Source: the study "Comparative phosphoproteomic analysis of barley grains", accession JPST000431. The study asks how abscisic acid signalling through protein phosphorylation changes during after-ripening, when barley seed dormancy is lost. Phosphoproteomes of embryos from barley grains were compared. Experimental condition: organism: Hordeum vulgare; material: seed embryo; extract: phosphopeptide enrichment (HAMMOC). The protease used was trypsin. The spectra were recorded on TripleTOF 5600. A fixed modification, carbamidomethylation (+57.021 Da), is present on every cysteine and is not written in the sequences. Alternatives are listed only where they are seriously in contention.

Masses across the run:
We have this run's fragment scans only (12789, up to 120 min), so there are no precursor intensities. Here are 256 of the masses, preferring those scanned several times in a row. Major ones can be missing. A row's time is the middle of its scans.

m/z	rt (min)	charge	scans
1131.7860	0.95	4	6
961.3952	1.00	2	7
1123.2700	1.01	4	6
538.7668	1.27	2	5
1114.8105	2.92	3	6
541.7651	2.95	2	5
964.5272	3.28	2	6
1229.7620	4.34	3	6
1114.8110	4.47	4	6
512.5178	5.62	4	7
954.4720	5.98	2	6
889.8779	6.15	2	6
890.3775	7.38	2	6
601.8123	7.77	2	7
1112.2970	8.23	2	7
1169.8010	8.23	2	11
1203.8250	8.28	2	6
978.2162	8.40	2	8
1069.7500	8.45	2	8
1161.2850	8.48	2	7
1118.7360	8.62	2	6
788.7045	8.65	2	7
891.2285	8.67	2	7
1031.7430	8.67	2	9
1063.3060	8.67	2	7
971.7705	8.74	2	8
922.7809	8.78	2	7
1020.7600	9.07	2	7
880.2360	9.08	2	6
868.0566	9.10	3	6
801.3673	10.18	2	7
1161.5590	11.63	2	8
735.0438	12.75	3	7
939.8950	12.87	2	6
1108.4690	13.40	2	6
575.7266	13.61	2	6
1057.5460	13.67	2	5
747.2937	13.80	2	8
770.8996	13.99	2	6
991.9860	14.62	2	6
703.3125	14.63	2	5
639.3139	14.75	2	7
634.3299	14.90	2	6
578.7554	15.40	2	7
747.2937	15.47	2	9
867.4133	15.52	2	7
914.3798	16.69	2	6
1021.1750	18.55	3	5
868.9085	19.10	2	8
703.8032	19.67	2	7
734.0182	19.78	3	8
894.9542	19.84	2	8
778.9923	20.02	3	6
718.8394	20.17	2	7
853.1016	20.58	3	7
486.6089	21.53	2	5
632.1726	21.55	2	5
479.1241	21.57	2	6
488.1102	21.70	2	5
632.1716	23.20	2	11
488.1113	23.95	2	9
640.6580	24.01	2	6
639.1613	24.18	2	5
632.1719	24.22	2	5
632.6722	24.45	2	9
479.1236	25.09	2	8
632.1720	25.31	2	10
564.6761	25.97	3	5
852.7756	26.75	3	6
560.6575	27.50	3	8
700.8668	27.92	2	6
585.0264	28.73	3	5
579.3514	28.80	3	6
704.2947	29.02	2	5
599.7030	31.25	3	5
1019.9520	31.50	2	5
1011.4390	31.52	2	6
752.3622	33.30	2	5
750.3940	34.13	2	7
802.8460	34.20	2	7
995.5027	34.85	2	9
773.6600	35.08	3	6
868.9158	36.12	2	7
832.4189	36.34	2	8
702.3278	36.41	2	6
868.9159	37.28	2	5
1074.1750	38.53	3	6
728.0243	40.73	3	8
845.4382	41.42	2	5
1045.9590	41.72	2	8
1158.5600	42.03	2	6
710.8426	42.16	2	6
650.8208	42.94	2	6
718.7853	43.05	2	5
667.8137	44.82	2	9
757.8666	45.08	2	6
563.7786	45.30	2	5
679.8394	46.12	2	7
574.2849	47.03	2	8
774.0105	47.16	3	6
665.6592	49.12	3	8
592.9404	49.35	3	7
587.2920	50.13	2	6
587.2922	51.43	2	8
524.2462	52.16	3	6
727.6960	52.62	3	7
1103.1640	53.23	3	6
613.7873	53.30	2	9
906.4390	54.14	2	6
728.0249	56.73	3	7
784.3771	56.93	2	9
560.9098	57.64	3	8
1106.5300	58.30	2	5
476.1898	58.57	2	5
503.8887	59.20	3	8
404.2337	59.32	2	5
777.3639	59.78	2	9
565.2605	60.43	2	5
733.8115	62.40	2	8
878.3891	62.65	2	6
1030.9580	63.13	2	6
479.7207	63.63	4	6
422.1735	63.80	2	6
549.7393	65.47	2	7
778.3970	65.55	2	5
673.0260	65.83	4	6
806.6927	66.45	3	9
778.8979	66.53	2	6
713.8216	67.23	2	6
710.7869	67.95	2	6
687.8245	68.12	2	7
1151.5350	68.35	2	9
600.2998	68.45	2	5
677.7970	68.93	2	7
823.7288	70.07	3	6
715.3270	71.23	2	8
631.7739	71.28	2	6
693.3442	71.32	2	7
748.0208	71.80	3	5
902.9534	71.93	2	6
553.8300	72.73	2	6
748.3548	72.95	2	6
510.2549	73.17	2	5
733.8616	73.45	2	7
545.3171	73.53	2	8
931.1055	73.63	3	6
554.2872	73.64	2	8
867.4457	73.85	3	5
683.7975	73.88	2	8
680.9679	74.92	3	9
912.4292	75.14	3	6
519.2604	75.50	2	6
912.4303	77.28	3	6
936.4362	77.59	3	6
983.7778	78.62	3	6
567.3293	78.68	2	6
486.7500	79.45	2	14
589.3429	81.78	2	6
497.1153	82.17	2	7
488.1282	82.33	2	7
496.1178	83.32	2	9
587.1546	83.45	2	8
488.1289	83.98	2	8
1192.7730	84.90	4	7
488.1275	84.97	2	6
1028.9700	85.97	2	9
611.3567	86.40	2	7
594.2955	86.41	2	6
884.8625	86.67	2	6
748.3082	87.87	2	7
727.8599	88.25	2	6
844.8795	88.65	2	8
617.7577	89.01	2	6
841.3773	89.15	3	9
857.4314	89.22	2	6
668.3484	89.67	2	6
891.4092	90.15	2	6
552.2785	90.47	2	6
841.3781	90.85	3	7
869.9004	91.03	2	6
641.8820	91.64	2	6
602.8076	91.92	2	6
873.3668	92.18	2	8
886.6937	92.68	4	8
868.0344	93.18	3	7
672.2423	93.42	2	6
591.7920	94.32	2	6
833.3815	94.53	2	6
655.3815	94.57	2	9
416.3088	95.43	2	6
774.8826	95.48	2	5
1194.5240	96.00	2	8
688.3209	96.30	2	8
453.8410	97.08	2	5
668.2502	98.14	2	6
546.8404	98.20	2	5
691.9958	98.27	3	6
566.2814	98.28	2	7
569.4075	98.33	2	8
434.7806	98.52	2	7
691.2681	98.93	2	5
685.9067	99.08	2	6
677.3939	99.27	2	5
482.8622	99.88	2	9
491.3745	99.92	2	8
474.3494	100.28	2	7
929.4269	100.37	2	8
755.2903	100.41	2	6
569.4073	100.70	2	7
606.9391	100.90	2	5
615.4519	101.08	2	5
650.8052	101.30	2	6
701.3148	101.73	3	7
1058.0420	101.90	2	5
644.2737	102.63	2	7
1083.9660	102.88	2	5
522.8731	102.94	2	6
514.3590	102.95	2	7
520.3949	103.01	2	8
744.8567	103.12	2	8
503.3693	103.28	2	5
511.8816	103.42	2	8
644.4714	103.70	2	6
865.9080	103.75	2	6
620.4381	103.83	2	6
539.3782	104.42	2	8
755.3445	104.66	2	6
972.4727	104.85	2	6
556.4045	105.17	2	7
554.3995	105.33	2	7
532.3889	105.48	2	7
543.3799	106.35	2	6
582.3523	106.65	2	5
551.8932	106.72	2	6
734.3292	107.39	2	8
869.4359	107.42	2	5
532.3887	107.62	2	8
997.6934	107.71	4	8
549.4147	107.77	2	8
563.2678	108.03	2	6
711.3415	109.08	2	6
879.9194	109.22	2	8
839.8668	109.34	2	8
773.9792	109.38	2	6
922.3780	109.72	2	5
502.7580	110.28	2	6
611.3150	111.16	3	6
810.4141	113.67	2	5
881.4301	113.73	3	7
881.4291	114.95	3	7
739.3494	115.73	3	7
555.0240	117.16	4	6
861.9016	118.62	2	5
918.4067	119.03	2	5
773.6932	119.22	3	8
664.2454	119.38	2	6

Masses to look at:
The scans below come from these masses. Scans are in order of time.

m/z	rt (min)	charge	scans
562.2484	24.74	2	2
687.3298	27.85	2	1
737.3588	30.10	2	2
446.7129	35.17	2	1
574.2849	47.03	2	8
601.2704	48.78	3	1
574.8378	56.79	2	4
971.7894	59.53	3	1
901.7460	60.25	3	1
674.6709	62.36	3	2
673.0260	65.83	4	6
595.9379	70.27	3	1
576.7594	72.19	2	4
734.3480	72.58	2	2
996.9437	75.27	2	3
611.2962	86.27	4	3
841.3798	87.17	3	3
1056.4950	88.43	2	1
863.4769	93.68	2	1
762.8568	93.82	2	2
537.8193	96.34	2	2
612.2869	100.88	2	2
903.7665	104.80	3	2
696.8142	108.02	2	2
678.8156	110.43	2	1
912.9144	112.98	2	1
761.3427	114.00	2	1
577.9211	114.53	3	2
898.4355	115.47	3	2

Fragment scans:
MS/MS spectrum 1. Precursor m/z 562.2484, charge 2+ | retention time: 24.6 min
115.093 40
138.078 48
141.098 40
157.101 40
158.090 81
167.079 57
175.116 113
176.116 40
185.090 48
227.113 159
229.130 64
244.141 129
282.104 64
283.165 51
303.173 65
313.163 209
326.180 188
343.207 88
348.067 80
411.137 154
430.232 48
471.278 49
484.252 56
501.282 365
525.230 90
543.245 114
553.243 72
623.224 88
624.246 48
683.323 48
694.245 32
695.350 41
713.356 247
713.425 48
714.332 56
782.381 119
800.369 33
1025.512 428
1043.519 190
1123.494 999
Candidates, best first:
1) SRS[+79.9663]PDASPAR 99%
Ion assignments:
175.116  y1
343.207  y3
501.282  y5
713.356  y7
244.141  b2
411.137  b3
623.224  b5
694.245  b6
158.090  y1-17
229.130  y2-17
326.180  y3-17
484.252  y5-17
695.350  y7-18
782.381  y8-98
227.113  b2-17
313.163  b3-98
683.323  b7-98
553.243  precursor-18(2+)
167.079  internal-SP-18
185.090  internal-SP

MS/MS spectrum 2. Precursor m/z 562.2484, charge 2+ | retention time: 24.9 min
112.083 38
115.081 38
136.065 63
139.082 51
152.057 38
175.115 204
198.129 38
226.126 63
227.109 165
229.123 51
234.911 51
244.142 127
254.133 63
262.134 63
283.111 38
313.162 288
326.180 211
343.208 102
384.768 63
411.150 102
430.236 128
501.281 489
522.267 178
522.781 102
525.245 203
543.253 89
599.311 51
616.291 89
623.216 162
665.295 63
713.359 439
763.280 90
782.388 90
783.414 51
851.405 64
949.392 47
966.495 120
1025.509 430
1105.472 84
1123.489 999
Same precursor as scan 1 and at about the same time. Shared peaks include scan 1's b2, b5, y3, y5 and y7.
Candidates, best first:
1) SRS[+79.9663]PDASPAR 99%
Ion assignments:
343.208  y3
430.236  y4
501.281  y5
713.359  y7
244.142  b2
623.216  b5
949.392  b9
326.180  y3-17
782.388  y8-98
226.126  b2-18
227.109  b2-17
313.162  b3-98
525.245  b5-98
763.280  b7-18
851.405  b9-98
1123.489  precursor

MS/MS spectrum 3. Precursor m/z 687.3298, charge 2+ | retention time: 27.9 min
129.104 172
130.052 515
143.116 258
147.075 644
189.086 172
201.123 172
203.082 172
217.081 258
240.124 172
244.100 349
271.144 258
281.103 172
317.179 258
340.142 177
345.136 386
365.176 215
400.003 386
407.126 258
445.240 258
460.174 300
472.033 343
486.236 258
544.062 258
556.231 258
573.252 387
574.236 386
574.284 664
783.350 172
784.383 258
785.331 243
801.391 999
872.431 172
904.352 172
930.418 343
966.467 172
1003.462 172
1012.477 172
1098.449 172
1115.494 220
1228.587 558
Candidates, best first:
1) DTQDINLEQGIQ 99%
Ion assignments:
147.075  y1
317.179  y3
445.240  y4
574.284  y5
217.081  b2
345.136  b3
460.174  b4
573.252  b5
130.052  y1-17
784.383  y7-17
1012.477  y9-17
556.231  b5-17
783.350  b7-17
189.086  a2

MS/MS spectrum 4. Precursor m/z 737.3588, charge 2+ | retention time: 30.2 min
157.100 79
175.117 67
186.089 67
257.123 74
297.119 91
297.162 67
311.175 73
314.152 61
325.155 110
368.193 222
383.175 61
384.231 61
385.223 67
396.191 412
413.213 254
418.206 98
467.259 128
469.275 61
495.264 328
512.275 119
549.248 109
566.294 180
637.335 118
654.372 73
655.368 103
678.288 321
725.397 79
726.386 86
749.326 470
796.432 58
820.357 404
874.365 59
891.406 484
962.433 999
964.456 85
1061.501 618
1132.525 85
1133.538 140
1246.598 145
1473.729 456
Candidates, best first:
1) GVANAVAAAAEMNER 99%
Ion assignments:
175.117  y1
418.206  y3
549.248  y4
678.288  y5
749.326  y6
820.357  y7
891.406  y8
962.433  y9
1061.501  y10
1132.525  y11
1246.598  y12
157.100  b2
413.213  b5
512.275  b6
725.397  b9
796.432  b10
874.365  y8-17
325.155  b4-17
396.191  b5-17
495.264  b6-17
566.294  b7-17
637.335  b8-17
385.223  a5
186.089  internal-AN
257.123  internal-ANA

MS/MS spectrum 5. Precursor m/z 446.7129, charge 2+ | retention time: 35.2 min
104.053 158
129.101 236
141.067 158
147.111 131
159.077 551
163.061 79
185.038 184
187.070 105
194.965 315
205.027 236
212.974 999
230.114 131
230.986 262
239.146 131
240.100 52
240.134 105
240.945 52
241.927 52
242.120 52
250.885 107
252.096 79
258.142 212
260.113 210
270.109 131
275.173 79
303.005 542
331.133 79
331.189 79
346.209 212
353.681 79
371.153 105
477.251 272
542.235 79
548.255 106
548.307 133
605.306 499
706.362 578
Candidates, best first:
1) DATGAMAQK 99%
Ion assignments:
147.111  y1
275.173  y2
346.209  y3
477.251  y4
605.306  y6
706.362  y7
353.681  y7(2+)
187.070  b2
129.101  y1-18
258.142  y2-17
270.109  b3-18
159.077  a2
230.114  internal-ATG
104.053  M immonium

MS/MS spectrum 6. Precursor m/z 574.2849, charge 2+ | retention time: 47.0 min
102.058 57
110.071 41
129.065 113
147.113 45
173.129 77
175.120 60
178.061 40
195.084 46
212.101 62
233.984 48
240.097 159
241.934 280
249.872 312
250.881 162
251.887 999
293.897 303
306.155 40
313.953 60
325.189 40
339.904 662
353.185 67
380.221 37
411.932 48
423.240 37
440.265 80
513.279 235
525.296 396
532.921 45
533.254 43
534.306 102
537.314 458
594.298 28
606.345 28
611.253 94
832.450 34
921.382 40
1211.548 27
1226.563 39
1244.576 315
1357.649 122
Candidates, best first:
1) [+42.0106]-AARVPAST[+79.9663]PR 40%
2) S[+79.9663]ISRSPPPAR 20%
3) [+42.0106]-AARVPAS[+79.9663]TPR 10%
Ion assignments (best match):
175.120  y1
611.253  y5
440.265  b4
537.314  b5
513.279  y5-98
423.240  b4-17
525.296  precursor-98(2+)

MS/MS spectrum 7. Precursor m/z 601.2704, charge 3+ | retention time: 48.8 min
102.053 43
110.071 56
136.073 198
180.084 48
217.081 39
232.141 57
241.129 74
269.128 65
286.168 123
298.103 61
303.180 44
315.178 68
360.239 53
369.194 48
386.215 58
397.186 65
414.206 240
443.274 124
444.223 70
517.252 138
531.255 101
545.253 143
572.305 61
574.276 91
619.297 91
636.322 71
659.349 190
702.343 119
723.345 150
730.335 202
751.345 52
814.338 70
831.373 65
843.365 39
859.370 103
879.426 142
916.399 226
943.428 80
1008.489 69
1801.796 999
Candidates, best first:
1) REQMGQEGYSEM[+15.9949]GRK 99%
Ion assignments:
360.239  y3
636.322  y5
723.345  y6
943.428  y8
414.206  b3
545.253  b4
730.335  b6
859.370  b7
916.399  b8
443.274  y4-64
619.297  y5-17
659.349  y6-64
814.338  y14-18(2+)
269.128  b2-17
397.186  b3-17
386.215  a3
702.343  a6
1801.796  precursor
136.073  Y immonium

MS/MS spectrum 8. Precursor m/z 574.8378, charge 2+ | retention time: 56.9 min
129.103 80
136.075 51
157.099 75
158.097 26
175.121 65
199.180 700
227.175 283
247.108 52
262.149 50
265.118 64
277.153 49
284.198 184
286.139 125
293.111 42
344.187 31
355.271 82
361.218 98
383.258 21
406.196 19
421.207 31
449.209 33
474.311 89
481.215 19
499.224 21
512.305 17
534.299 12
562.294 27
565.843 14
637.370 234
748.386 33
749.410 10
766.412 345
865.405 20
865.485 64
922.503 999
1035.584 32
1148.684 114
Candidates, best first:
1) LIGVEYIVSR 99%
Ion assignments:
175.121  y1
262.149  y2
361.218  y3
474.311  y4
637.370  y5
766.412  y6
865.485  y7
922.503  y8
1035.584  y9
227.175  b2
284.198  b3
383.258  b4
512.305  b5
344.187  y3-17
748.386  y6-18
199.180  a2
355.271  a4
565.843  precursor-18(2+)
129.103  internal-GV-28
157.099  internal-GV
277.153  internal-YI
286.139  internal-GVE
406.196  internal-EYI
136.075  Y immonium

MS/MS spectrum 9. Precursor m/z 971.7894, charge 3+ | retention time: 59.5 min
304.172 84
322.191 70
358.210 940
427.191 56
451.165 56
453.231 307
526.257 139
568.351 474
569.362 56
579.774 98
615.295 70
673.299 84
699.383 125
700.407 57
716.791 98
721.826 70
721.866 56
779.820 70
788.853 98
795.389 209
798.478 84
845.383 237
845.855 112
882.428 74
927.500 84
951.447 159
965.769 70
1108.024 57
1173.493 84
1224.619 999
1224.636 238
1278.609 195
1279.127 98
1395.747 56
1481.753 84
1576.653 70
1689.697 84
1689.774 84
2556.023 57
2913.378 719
Candidates, best first:
1) HALMPSSASS[+79.9663]PQASSGLPAEEVMPIPNK 80%
Ion assignments:
358.210  y3
568.351  y5
699.383  y6
927.500  y8
1224.636  y11
1481.753  y14
322.191  b3
453.231  b4
795.389  b8
882.428  b9
716.791  b14(2+)
1576.653  b16
1689.697  b17
845.383  b17(2+)
1173.493  b23(2+)
304.172  b3-18
951.447  b10-98
779.820  b16-18(2+)
965.769  precursor-18(3+)
2913.378  precursor
526.257  internal-PAEEV

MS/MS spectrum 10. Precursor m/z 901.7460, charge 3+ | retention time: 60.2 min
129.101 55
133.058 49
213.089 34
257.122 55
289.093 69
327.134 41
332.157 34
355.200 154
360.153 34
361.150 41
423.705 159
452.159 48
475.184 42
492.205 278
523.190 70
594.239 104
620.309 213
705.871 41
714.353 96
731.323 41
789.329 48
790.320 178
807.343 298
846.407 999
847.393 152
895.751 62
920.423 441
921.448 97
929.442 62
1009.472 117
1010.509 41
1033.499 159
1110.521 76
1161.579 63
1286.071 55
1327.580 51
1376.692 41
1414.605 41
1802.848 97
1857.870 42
Candidates, best first:
1) AGCYAANVIIQQSGCTYPEKPDFN 99%
Ion assignments:
492.205  y4
620.309  y5
846.407  y7
423.705  y7(2+)
1009.472  y8
1110.521  y9
1327.580  y11
1414.605  y12
289.093  b3
452.159  b4
523.190  b5
594.239  b6
807.343  b8
920.423  b9
1033.499  b10
1161.579  b11
1286.071  b23(2+)
475.184  y4-17
731.323  y6-18
789.329  b8-18
790.320  b8-17
895.751  precursor-18(3+)
213.089  internal-PD
355.200  internal-PEK
714.353  internal-PEKPDF

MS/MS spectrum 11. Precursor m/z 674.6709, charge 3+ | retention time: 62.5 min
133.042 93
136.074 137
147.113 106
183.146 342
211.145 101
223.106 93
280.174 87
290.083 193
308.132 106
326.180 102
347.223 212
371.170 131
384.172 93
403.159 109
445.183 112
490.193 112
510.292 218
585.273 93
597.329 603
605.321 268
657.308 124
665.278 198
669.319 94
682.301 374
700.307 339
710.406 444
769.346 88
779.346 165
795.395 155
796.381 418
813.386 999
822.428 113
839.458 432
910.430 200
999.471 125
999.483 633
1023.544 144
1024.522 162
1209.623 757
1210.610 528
Candidates, best first:
1) NPYSHTIPICEISYSLK 99%
Ion assignments:
147.113  y1
347.223  y3
510.292  y4
597.329  y5
710.406  y6
839.458  y7
999.483  y8
1209.623  y10
605.321  y10(2+)
700.307  b6
813.386  b7
910.430  b8
1023.544  b9
822.428  y7-17
682.301  b6-18
211.145  internal-IP
290.083  internal-CE
133.042  C(cam) immonium
136.074  Y immonium

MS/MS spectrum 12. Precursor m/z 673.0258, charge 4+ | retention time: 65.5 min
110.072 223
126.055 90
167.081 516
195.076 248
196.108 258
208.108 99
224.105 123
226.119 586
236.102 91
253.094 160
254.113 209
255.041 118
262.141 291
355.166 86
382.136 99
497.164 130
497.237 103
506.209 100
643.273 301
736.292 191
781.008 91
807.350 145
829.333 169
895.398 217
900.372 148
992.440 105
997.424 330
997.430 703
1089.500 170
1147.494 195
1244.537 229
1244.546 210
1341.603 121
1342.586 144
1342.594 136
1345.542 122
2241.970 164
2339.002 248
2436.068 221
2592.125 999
Candidates, best first:
1) SS[+79.9663]PPPPQDRPDADHDPAADHEDDK 65%
2) S[+79.9663]SPPPPQDRPDADHDPAADHEDDK 25%
Ion assignments (best match):
262.141  y2
506.209  y4
643.273  y5
829.333  y7
900.372  y8
997.424  y9
255.041  b2
254.113  b3-98
1342.594  b13-98
382.136  internal-DHE
497.164  internal-DHED
110.072  H immonium

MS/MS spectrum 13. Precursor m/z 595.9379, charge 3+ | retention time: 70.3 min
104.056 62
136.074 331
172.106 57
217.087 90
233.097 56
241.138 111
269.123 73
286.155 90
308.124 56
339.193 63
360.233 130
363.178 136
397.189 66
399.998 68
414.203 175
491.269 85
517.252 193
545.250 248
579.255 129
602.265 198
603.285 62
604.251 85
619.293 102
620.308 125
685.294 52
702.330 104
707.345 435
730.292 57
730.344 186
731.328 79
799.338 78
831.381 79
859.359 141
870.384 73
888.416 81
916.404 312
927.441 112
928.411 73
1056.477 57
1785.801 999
Relative to scan 7, the neutral mass is about 16.00 Da lighter. Recurring here: that scan's b3, b4, b6, b7, b8 and y3. Moved by the same mass: that scan's y6 to 707.345, y8 to 927.441.
Candidates, best first:
1) REQMGQEGYSEMGRK 99%
Ion assignments:
360.233  y3
491.269  y4
620.308  y5
707.345  y6
927.441  y8
1056.477  y9
286.155  b2
414.203  b3
545.250  b4
602.265  b5
730.344  b6
859.359  b7
916.404  b8
172.106  y3-17(2+)
603.285  y5-17
269.123  b2-17
397.189  b3-17
517.252  a4
702.330  a6
1785.801  precursor
308.124  internal-GYS
136.074  Y immonium

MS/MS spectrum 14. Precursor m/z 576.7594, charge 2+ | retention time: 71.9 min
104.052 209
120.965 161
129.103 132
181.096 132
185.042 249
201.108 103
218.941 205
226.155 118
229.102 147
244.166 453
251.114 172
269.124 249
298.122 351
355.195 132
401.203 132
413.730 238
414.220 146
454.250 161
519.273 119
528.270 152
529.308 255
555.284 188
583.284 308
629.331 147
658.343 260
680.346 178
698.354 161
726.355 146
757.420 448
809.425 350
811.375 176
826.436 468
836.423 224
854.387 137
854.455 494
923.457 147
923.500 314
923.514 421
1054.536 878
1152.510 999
Candidates, best first:
1) MPS[+79.9663]VEREPK 99%
Ion assignments:
244.166  y2
529.308  y4
658.343  y5
757.420  y6
229.102  b2
129.103  y1-18
226.155  y2-18
355.195  y3-18
826.436  y7-98
413.730  y7-98(2+)
923.500  y8-98
298.122  b3-98
811.375  b7-98
201.108  a2
1152.510  precursor
104.052  M immonium

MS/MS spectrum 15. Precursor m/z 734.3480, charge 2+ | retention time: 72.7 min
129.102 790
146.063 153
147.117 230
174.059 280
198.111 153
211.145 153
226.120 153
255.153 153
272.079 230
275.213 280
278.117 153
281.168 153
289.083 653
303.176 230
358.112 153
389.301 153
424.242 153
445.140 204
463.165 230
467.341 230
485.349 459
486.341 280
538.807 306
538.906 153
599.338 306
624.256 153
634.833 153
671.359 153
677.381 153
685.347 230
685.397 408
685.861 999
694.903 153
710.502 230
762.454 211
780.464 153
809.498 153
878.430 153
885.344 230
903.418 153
Candidates, best first:
1) [+42.0106]-MDSSKS[+79.9663]PQPLKK 50%
2) [+42.0106]-MDSS[+79.9663]KSPQPLKK 20%
3) [+42.0106]-MDS[+79.9663]SKSPQPLKK 20%
Ion assignments (best match):
275.213  y2
485.349  y4
174.059  b1
289.083  b2
129.102  y1-18
358.112  b3-18
445.140  b4-18
146.063  a1
685.347  precursor-98(2+)

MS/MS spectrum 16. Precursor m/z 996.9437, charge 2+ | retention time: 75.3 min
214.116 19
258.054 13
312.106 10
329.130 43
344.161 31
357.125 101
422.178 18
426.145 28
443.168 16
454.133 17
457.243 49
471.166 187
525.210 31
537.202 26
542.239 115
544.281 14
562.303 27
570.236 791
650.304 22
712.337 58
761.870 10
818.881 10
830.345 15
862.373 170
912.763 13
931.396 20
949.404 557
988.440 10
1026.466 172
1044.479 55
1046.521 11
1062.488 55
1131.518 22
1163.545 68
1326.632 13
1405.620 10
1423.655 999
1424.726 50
Candidates, best first:
1) CN[-17.0265]VNVPYTISPDIDCSR 70%
Ion assignments:
422.178  y3
537.202  y4
650.304  y5
862.373  y7
949.404  y8
1062.488  y9
1163.545  y10
1423.655  y12
712.337  y12(2+)
761.870  y13(2+)
818.881  y14(2+)
258.054  b2
357.125  b3
471.166  b4
570.236  b5
830.345  b7
931.396  b8
1044.479  b9
1131.518  b10
1405.620  y12-18
454.133  b4-17
1026.466  b9-18
329.130  a3
443.168  a4
542.239  a5
988.440  precursor-17(2+)

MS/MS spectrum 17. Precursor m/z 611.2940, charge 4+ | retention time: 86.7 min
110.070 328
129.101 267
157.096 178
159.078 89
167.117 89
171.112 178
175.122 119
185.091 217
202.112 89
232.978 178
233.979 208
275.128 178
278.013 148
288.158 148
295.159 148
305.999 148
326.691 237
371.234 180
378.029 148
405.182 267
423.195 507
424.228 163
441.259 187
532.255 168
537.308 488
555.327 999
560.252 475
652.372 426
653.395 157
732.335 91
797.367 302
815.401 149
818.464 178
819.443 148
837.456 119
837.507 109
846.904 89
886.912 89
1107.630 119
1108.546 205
Candidates, best first:
1) [+42.0106]-AATHHPAS[+79.9663]PTGGKPSSPSPPSPVR 40%
2) [+42.0106]-AATHHPASPTGGKPSSPS[+79.9663]PPSPVR 25%
3) [+42.0106]-AATHHPASPTGGKPSS[+79.9663]PSPPSPVR 15%
4) [+42.0106]-AATHHPASPTGGKPS[+79.9663]SPSPPSPVR 5%
Ion assignments (best match):
371.234  y3
555.327  y5
652.372  y6
326.691  y6(2+)
185.091  b2
423.195  b4
560.252  b5
537.308  y5-18
818.464  y8-18
819.443  y8-17
405.182  b4-18
797.367  b8-98
846.904  b18-98(2+)
157.096  a2
532.255  a5
110.070  H immonium

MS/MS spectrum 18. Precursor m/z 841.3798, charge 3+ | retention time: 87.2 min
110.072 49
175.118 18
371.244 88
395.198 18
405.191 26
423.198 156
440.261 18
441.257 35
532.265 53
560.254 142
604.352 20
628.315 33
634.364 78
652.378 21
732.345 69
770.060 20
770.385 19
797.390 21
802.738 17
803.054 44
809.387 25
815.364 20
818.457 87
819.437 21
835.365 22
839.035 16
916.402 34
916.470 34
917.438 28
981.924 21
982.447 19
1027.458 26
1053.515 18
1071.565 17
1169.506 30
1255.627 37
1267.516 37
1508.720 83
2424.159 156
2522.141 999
Candidates, best first:
1) [+42.0106]-AATHHPASPTGGKPSS[+79.9663]PSPPS[+79.9663]PVR 70%
2) [+42.0106]-AATHHPASPTGGKPS[+79.9663]SPSPPS[+79.9663]PVR 15%
Ion assignments (best match):
175.118  y1
371.244  y3
732.345  y6
1267.516  y11
981.924  y19(2+)
1169.506  y22(2+)
423.198  b4
560.254  b5
815.364  b8
1255.627  b13
628.315  b13(2+)
440.261  y4-98
634.364  y6-98
818.457  y8-98
405.191  b4-18
1508.720  b16-98
1027.458  b21-98(2+)
532.265  a5
835.365  precursor-18(3+)
110.072  H immonium

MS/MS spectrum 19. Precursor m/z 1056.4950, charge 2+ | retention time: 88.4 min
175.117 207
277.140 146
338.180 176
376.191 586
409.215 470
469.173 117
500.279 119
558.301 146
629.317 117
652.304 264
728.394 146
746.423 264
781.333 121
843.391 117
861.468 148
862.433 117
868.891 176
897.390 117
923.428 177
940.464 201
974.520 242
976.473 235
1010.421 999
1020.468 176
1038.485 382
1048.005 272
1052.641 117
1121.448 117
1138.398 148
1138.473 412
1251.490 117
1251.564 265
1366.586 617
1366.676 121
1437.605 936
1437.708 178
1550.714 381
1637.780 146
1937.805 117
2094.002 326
Candidates, best first:
1) VFEVSLADLQNDEDQAYR 99%
Ion assignments:
175.117  y1
338.180  y2
409.215  y3
652.304  y5
781.333  y6
1010.421  y8
1138.473  y9
1251.564  y10
1366.586  y11
1437.605  y12
1550.714  y13
868.891  y15(2+)
376.191  b3
746.423  b7
974.520  b9
1121.448  y9-17
728.394  b7-18
1048.005  precursor-17(2+)

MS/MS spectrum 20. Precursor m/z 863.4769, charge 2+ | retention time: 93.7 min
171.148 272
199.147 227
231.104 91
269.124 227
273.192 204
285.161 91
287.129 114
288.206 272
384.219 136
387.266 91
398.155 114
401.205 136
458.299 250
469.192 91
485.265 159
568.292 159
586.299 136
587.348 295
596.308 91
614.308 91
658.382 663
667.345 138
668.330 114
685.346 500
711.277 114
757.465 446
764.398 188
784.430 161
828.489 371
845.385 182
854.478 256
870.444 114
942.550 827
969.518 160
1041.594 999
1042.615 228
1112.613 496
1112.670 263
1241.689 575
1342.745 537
Candidates, best first:
1) VVGQTEAVNAVAEAVLR 99%
Ion assignments:
288.206  y2
387.266  y3
458.299  y4
587.348  y5
658.382  y6
757.465  y7
828.489  y8
942.550  y9
1041.594  y10
1241.689  y12
1342.745  y13
764.398  y15(2+)
199.147  b2
384.219  b4
485.265  b5
614.308  b6
685.346  b7
784.430  b8
969.518  b10
596.308  b6-18
667.345  b7-18
668.330  b7-17
171.148  a2
854.478  precursor-18(2+)

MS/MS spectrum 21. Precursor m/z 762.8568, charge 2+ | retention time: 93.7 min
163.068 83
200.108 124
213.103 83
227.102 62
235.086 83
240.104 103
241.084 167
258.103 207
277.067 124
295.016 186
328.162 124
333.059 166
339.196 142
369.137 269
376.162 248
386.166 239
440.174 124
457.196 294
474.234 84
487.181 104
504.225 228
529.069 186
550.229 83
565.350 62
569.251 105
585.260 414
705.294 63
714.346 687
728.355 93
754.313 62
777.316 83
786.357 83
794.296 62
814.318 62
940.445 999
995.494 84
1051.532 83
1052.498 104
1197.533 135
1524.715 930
Candidates, best first:
1) AQQEQPEPIQYGH 99%
Ion assignments:
376.162  y3
504.225  y4
714.346  y6
940.445  y8
1197.533  y10
328.162  b3
457.196  b4
585.260  b5
487.181  y4-17
440.174  b4-17
227.102  internal-PE
386.166  internal-QQE
728.355  internal-PEPIQY

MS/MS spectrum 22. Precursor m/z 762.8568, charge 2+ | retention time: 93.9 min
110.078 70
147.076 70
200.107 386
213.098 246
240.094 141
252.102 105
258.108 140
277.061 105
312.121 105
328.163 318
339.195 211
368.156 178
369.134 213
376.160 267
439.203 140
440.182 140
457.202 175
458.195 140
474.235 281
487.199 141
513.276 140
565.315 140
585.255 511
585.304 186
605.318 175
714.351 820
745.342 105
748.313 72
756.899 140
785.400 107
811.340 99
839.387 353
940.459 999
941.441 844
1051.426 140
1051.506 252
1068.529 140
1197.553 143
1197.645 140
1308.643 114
The same precursor as scan 21 and at about the same time. The peaks in common include scan 21's b3, b4, b5, y3, y6, y8 and y10.
Candidates, best first:
1) AQQEQPEPIQYGH 99%
Ion assignments:
213.098  y2
376.160  y3
714.351  y6
940.459  y8
1068.529  y9
1197.553  y10
200.107  b2
328.163  b3
457.202  b4
585.255  b5
487.199  y4-17
440.182  b4-17
258.108  internal-QE

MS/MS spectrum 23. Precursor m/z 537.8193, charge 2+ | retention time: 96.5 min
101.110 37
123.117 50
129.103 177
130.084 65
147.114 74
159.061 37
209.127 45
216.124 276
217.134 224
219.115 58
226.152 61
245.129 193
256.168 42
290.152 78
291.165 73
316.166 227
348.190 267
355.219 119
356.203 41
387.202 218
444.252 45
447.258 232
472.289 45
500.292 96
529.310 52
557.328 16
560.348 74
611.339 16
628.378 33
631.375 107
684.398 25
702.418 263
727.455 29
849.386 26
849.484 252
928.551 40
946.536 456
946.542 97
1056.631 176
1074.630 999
Candidates, best first:
1) KPFAAIVGGSK 99%
Ion assignments:
147.114  y1
291.165  y3
348.190  y4
447.258  y5
560.348  y6
631.375  y7
702.418  y8
849.484  y9
946.536  y10
226.152  b2
444.252  b4
628.378  b6
727.455  b7
129.103  y1-18
130.084  y1-17
684.398  y8-18
209.127  b2-17
355.219  b3-18
356.203  b3-17
529.310  precursor-17(2+)
1074.630  precursor
217.134  internal-PF-28
245.129  internal-PF
256.168  internal-AAI
290.152  internal-FAA
316.166  internal-PFA
387.202  internal-PFAA

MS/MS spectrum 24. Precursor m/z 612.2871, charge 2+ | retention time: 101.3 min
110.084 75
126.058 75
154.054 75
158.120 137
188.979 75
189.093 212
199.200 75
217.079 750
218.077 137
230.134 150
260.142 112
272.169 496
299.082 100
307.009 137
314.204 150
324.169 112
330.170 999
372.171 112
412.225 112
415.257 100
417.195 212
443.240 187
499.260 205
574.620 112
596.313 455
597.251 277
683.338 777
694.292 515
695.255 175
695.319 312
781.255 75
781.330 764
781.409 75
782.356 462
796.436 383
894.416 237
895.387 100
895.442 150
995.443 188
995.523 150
Candidates, best first:
1) SELISPSAS[+79.9663]PR 98%
Ion assignments:
272.169  y2
694.292  y6
781.330  y7
894.416  y8
217.079  b2
330.170  b3
412.225  y4-98
499.260  y5-98
596.313  y6-98
683.338  y7-98
796.436  y8-98

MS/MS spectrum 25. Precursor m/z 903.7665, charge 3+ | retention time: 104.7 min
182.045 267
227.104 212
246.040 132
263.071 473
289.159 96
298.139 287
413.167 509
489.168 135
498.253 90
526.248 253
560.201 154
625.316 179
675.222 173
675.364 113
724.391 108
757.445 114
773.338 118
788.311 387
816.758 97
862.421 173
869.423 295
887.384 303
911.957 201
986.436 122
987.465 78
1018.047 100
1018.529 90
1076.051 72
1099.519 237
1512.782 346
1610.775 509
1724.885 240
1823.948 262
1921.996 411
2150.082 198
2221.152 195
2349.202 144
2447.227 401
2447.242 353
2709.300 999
Candidates, best first:
1) DM[+15.9949]PEADIVVLPAGSPVTLDFRT[+79.9663]NR 70%
2) DM[+15.9949]PEADIVVLPAGS[+79.9663]PVTLDFRTNR 15%
Ion assignments (best match):
289.159  y2
773.338  y5
1610.775  y14
862.421  y15(2+)
911.957  y16(2+)
1921.996  y17
1018.047  y18(2+)
2150.082  y19
2221.152  y20
2447.227  y22
263.071  b2
489.168  b4
560.201  b5
675.222  b6
788.311  b7
887.384  b8
986.436  b9
1099.519  b10
675.364  y5-98
1512.782  y14-98
2709.300  precursor
227.104  internal-PE
298.139  internal-PEA
413.167  internal-PEAD
526.248  internal-PEADI
625.316  internal-PEADIV

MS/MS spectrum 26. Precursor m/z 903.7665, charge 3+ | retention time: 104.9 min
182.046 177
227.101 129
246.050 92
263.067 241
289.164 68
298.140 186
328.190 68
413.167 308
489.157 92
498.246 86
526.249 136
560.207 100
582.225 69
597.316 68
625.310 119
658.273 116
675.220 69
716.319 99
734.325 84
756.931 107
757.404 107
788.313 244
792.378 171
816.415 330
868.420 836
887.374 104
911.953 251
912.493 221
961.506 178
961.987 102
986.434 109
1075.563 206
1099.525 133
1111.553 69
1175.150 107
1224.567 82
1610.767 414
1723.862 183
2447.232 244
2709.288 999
Candidates, best first:
1) DM[+15.9949]PEADIVVLPAGS[+79.9663]PVTLDFRTNR 60%
2) DM[+15.9949]PEADIVVLPAGSPVTLDFRT[+79.9663]NR 15%
3) DM[+15.9949]PEADIVVLPAGSPVT[+79.9663]LDFRTNR 10%
Ion assignments (best match):
289.164  y2
1610.767  y14
1723.862  y15
911.953  y16(2+)
961.506  y17(2+)
1075.563  y19(2+)
2447.232  y22
816.415  y22(3+)
263.067  b2
489.157  b4
560.207  b5
675.220  b6
788.313  b7
887.374  b8
986.434  b9
1099.525  b10
912.493  y17-98(2+)
1175.150  y22-98(2+)
1111.553  b21-98(2+)
2709.288  precursor
227.101  internal-PE
298.140  internal-PEA
413.167  internal-PEAD
526.249  internal-PEADI

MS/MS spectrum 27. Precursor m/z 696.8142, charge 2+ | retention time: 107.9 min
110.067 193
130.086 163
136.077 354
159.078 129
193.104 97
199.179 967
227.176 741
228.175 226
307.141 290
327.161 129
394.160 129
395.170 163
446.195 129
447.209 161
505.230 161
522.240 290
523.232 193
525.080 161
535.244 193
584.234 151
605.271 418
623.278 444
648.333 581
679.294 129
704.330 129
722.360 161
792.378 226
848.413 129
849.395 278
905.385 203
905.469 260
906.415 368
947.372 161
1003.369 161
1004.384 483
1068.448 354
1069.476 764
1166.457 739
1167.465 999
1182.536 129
Candidates, best first:
1) IIY[+79.9663]GGSVTGASCK 75%
2) IIYGGS[+79.9663]VTGASCK 10%
Ion assignments (best match):
307.141  y2
522.240  y5
623.278  y6
722.360  y7
1166.457  y11
227.176  b2
130.086  y1-17
447.209  y4-18
605.271  y6-18
704.330  y7-18
906.415  y10-17
199.179  a2
159.078  internal-TG
136.077  Y immonium
1167.465  y11 isotope

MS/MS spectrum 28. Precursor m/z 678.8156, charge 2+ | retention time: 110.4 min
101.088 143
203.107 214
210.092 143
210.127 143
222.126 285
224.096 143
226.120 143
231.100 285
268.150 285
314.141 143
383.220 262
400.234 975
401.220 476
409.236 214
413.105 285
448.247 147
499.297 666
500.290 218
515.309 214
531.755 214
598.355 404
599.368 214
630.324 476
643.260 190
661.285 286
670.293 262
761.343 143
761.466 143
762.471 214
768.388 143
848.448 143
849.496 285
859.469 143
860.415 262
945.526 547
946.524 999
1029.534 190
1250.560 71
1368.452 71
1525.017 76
Candidates, best first:
1) TET[+79.9663]PSYVVPQR 95%
Ion assignments:
400.234  y3
499.297  y4
598.355  y5
848.448  y7
945.526  y8
231.100  b2
661.285  b6-98
670.293  precursor-17(2+)

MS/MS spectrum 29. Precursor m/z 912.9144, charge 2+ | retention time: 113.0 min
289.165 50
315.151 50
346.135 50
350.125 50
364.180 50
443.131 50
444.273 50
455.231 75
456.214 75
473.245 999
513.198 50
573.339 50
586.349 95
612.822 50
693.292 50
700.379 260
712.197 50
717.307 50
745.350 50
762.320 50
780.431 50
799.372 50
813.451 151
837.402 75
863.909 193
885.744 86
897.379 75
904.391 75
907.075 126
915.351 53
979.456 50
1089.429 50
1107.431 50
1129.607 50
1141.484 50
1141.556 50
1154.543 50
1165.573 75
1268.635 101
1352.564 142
Candidates, best first:
1) INSSGNSGS[+79.9663]GALNIPSNR 60%
2) INSSGNS[+79.9663]GSGALNIPSNR 25%
Ion assignments (best match):
289.165  y2
473.245  y4
700.379  y6
813.451  y7
717.307  b8
1352.564  b14
455.231  y4-18
456.214  y4-17
1268.635  y13-98
1107.431  b12-18
863.909  precursor-98(2+)
904.391  precursor-17(2+)
346.135  internal-NSSG

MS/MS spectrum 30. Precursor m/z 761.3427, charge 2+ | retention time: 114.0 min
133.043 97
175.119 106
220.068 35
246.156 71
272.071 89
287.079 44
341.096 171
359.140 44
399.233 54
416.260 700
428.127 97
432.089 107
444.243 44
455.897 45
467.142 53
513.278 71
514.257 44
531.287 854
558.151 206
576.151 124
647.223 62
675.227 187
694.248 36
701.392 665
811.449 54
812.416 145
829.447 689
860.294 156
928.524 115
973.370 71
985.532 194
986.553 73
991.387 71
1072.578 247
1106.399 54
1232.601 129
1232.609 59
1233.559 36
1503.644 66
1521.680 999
Candidates, best first:
1) ECCSGVQGLN[+0.9840]GLAR 99%
Ion assignments:
175.119  y1
246.156  y2
416.260  y4
531.287  y5
701.392  y7
829.447  y8
928.524  y9
985.532  y10
1072.578  y11
1232.609  y12
991.387  b9
399.233  y4-17
514.257  y5-17
812.416  y8-17
272.071  b2-18
576.151  b5-18
675.227  b6-18
860.294  b8-18
973.370  b9-18
1521.680  precursor
133.043  C(cam) immonium

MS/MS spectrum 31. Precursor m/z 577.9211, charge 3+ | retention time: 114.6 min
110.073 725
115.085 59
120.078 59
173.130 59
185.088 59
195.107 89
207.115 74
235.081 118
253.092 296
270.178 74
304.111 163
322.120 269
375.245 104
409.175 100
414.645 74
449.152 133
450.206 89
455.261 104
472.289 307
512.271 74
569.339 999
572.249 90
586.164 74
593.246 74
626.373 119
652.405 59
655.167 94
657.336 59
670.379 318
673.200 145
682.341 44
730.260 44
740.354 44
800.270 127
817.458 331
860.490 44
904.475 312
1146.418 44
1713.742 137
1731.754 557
Candidates, best first:
1) HDS[+79.9663]PSSHSFTPPSIR 95%
Ion assignments:
472.289  y4
569.339  y5
670.379  y6
817.458  y7
904.475  y8
253.092  b2
414.645  b7(2+)
455.261  y4-17
512.271  y9-18(2+)
235.081  b2-18
322.120  b3-98
586.164  b5-18
673.200  b6-18
449.152  b8-18(2+)
572.249  precursor-17(3+)
1731.754  precursor
110.073  H immonium
120.078  F immonium

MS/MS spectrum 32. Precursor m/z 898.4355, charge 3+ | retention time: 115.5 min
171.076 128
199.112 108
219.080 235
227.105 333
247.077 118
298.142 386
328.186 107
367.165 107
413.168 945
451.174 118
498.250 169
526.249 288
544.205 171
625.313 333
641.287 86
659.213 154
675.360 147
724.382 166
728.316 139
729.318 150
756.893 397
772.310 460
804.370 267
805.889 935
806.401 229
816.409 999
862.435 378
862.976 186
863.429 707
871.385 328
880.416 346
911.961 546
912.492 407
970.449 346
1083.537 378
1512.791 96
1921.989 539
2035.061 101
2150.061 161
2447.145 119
Candidates, best first:
1) DMPEADIVVLPAGSPVTLDFRT[+79.9663]NR 40%
2) DMPEADIVVLPAGS[+79.9663]PVTLDFRTNR 40%
3) DMPEADIVVLPAGSPVT[+79.9663]LDFRTNR 10%
Ion assignments (best match):
805.889  y14(2+)
862.435  y15(2+)
911.961  y16(2+)
1921.989  y17
2035.061  y18
2150.061  y19
816.409  y22(3+)
247.077  b2
544.205  b5
772.310  b7
871.385  b8
970.449  b9
1083.537  b10
675.360  y5-98
1512.791  y14-98
756.893  y14-98(2+)
862.976  y16-98(2+)
912.492  y17-98(2+)
219.080  a2
328.186  internal-DIV
413.168  internal-PEAD
526.249  internal-PEADI
625.313  internal-PEADIV

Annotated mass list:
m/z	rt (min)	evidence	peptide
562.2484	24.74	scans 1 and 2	SRS[+79.9663]PDASPAR
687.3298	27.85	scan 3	DTQDINLEQGIQ
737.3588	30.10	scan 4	GVANAVAAAAEMNER
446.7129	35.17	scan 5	DATGAMAQK
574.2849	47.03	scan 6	[+42.0106]-AARVPAST[+79.9663]PR (only a guess)
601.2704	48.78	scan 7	REQMGQEGYSEM[+15.9949]GRK
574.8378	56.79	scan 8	LIGVEYIVSR
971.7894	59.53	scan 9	HALMPSSASS[+79.9663]PQASSGLPAEEVMPIPNK (uncertain)
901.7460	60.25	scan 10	AGCYAANVIIQQSGCTYPEKPDFN
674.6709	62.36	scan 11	NPYSHTIPICEISYSLK
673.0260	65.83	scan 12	SS[+79.9663]PPPPQDRPDADHDPAADHEDDK (site uncertain)
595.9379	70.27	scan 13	REQMGQEGYSEMGRK
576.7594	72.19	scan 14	MPS[+79.9663]VEREPK
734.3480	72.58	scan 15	[+42.0106]-MDSSKS[+79.9663]PQPLKK (site uncertain)
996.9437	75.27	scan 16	CN[-17.0265]VNVPYTISPDIDCSR (uncertain)
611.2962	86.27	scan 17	[+42.0106]-AATHHPAS[+79.9663]PTGGKPSSPSPPSPVR (site uncertain)
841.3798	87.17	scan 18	[+42.0106]-AATHHPASPTGGKPSS[+79.9663]PSPPS[+79.9663]PVR (site uncertain)
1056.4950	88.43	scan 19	VFEVSLADLQNDEDQAYR
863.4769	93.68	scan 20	VVGQTEAVNAVAEAVLR
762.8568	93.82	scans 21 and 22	AQQEQPEPIQYGH
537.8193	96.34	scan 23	KPFAAIVGGSK
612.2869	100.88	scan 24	SELISPSAS[+79.9663]PR
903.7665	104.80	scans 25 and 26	DM[+15.9949]PEADIVVLPAGSPVTLDFRT[+79.9663]NR (site uncertain)
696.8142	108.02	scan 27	IIY[+79.9663]GGSVTGASCK (site uncertain)
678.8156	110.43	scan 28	TET[+79.9663]PSYVVPQR
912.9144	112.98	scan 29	INSSGNSGS[+79.9663]GALNIPSNR (site uncertain)
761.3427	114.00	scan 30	ECCSGVQGLN[+0.9840]GLAR
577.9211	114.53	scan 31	HDS[+79.9663]PSSHSFTPPSIR
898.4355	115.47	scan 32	DMPEADIVVLPAGSPVTLDFRT[+79.9663]NR (site uncertain)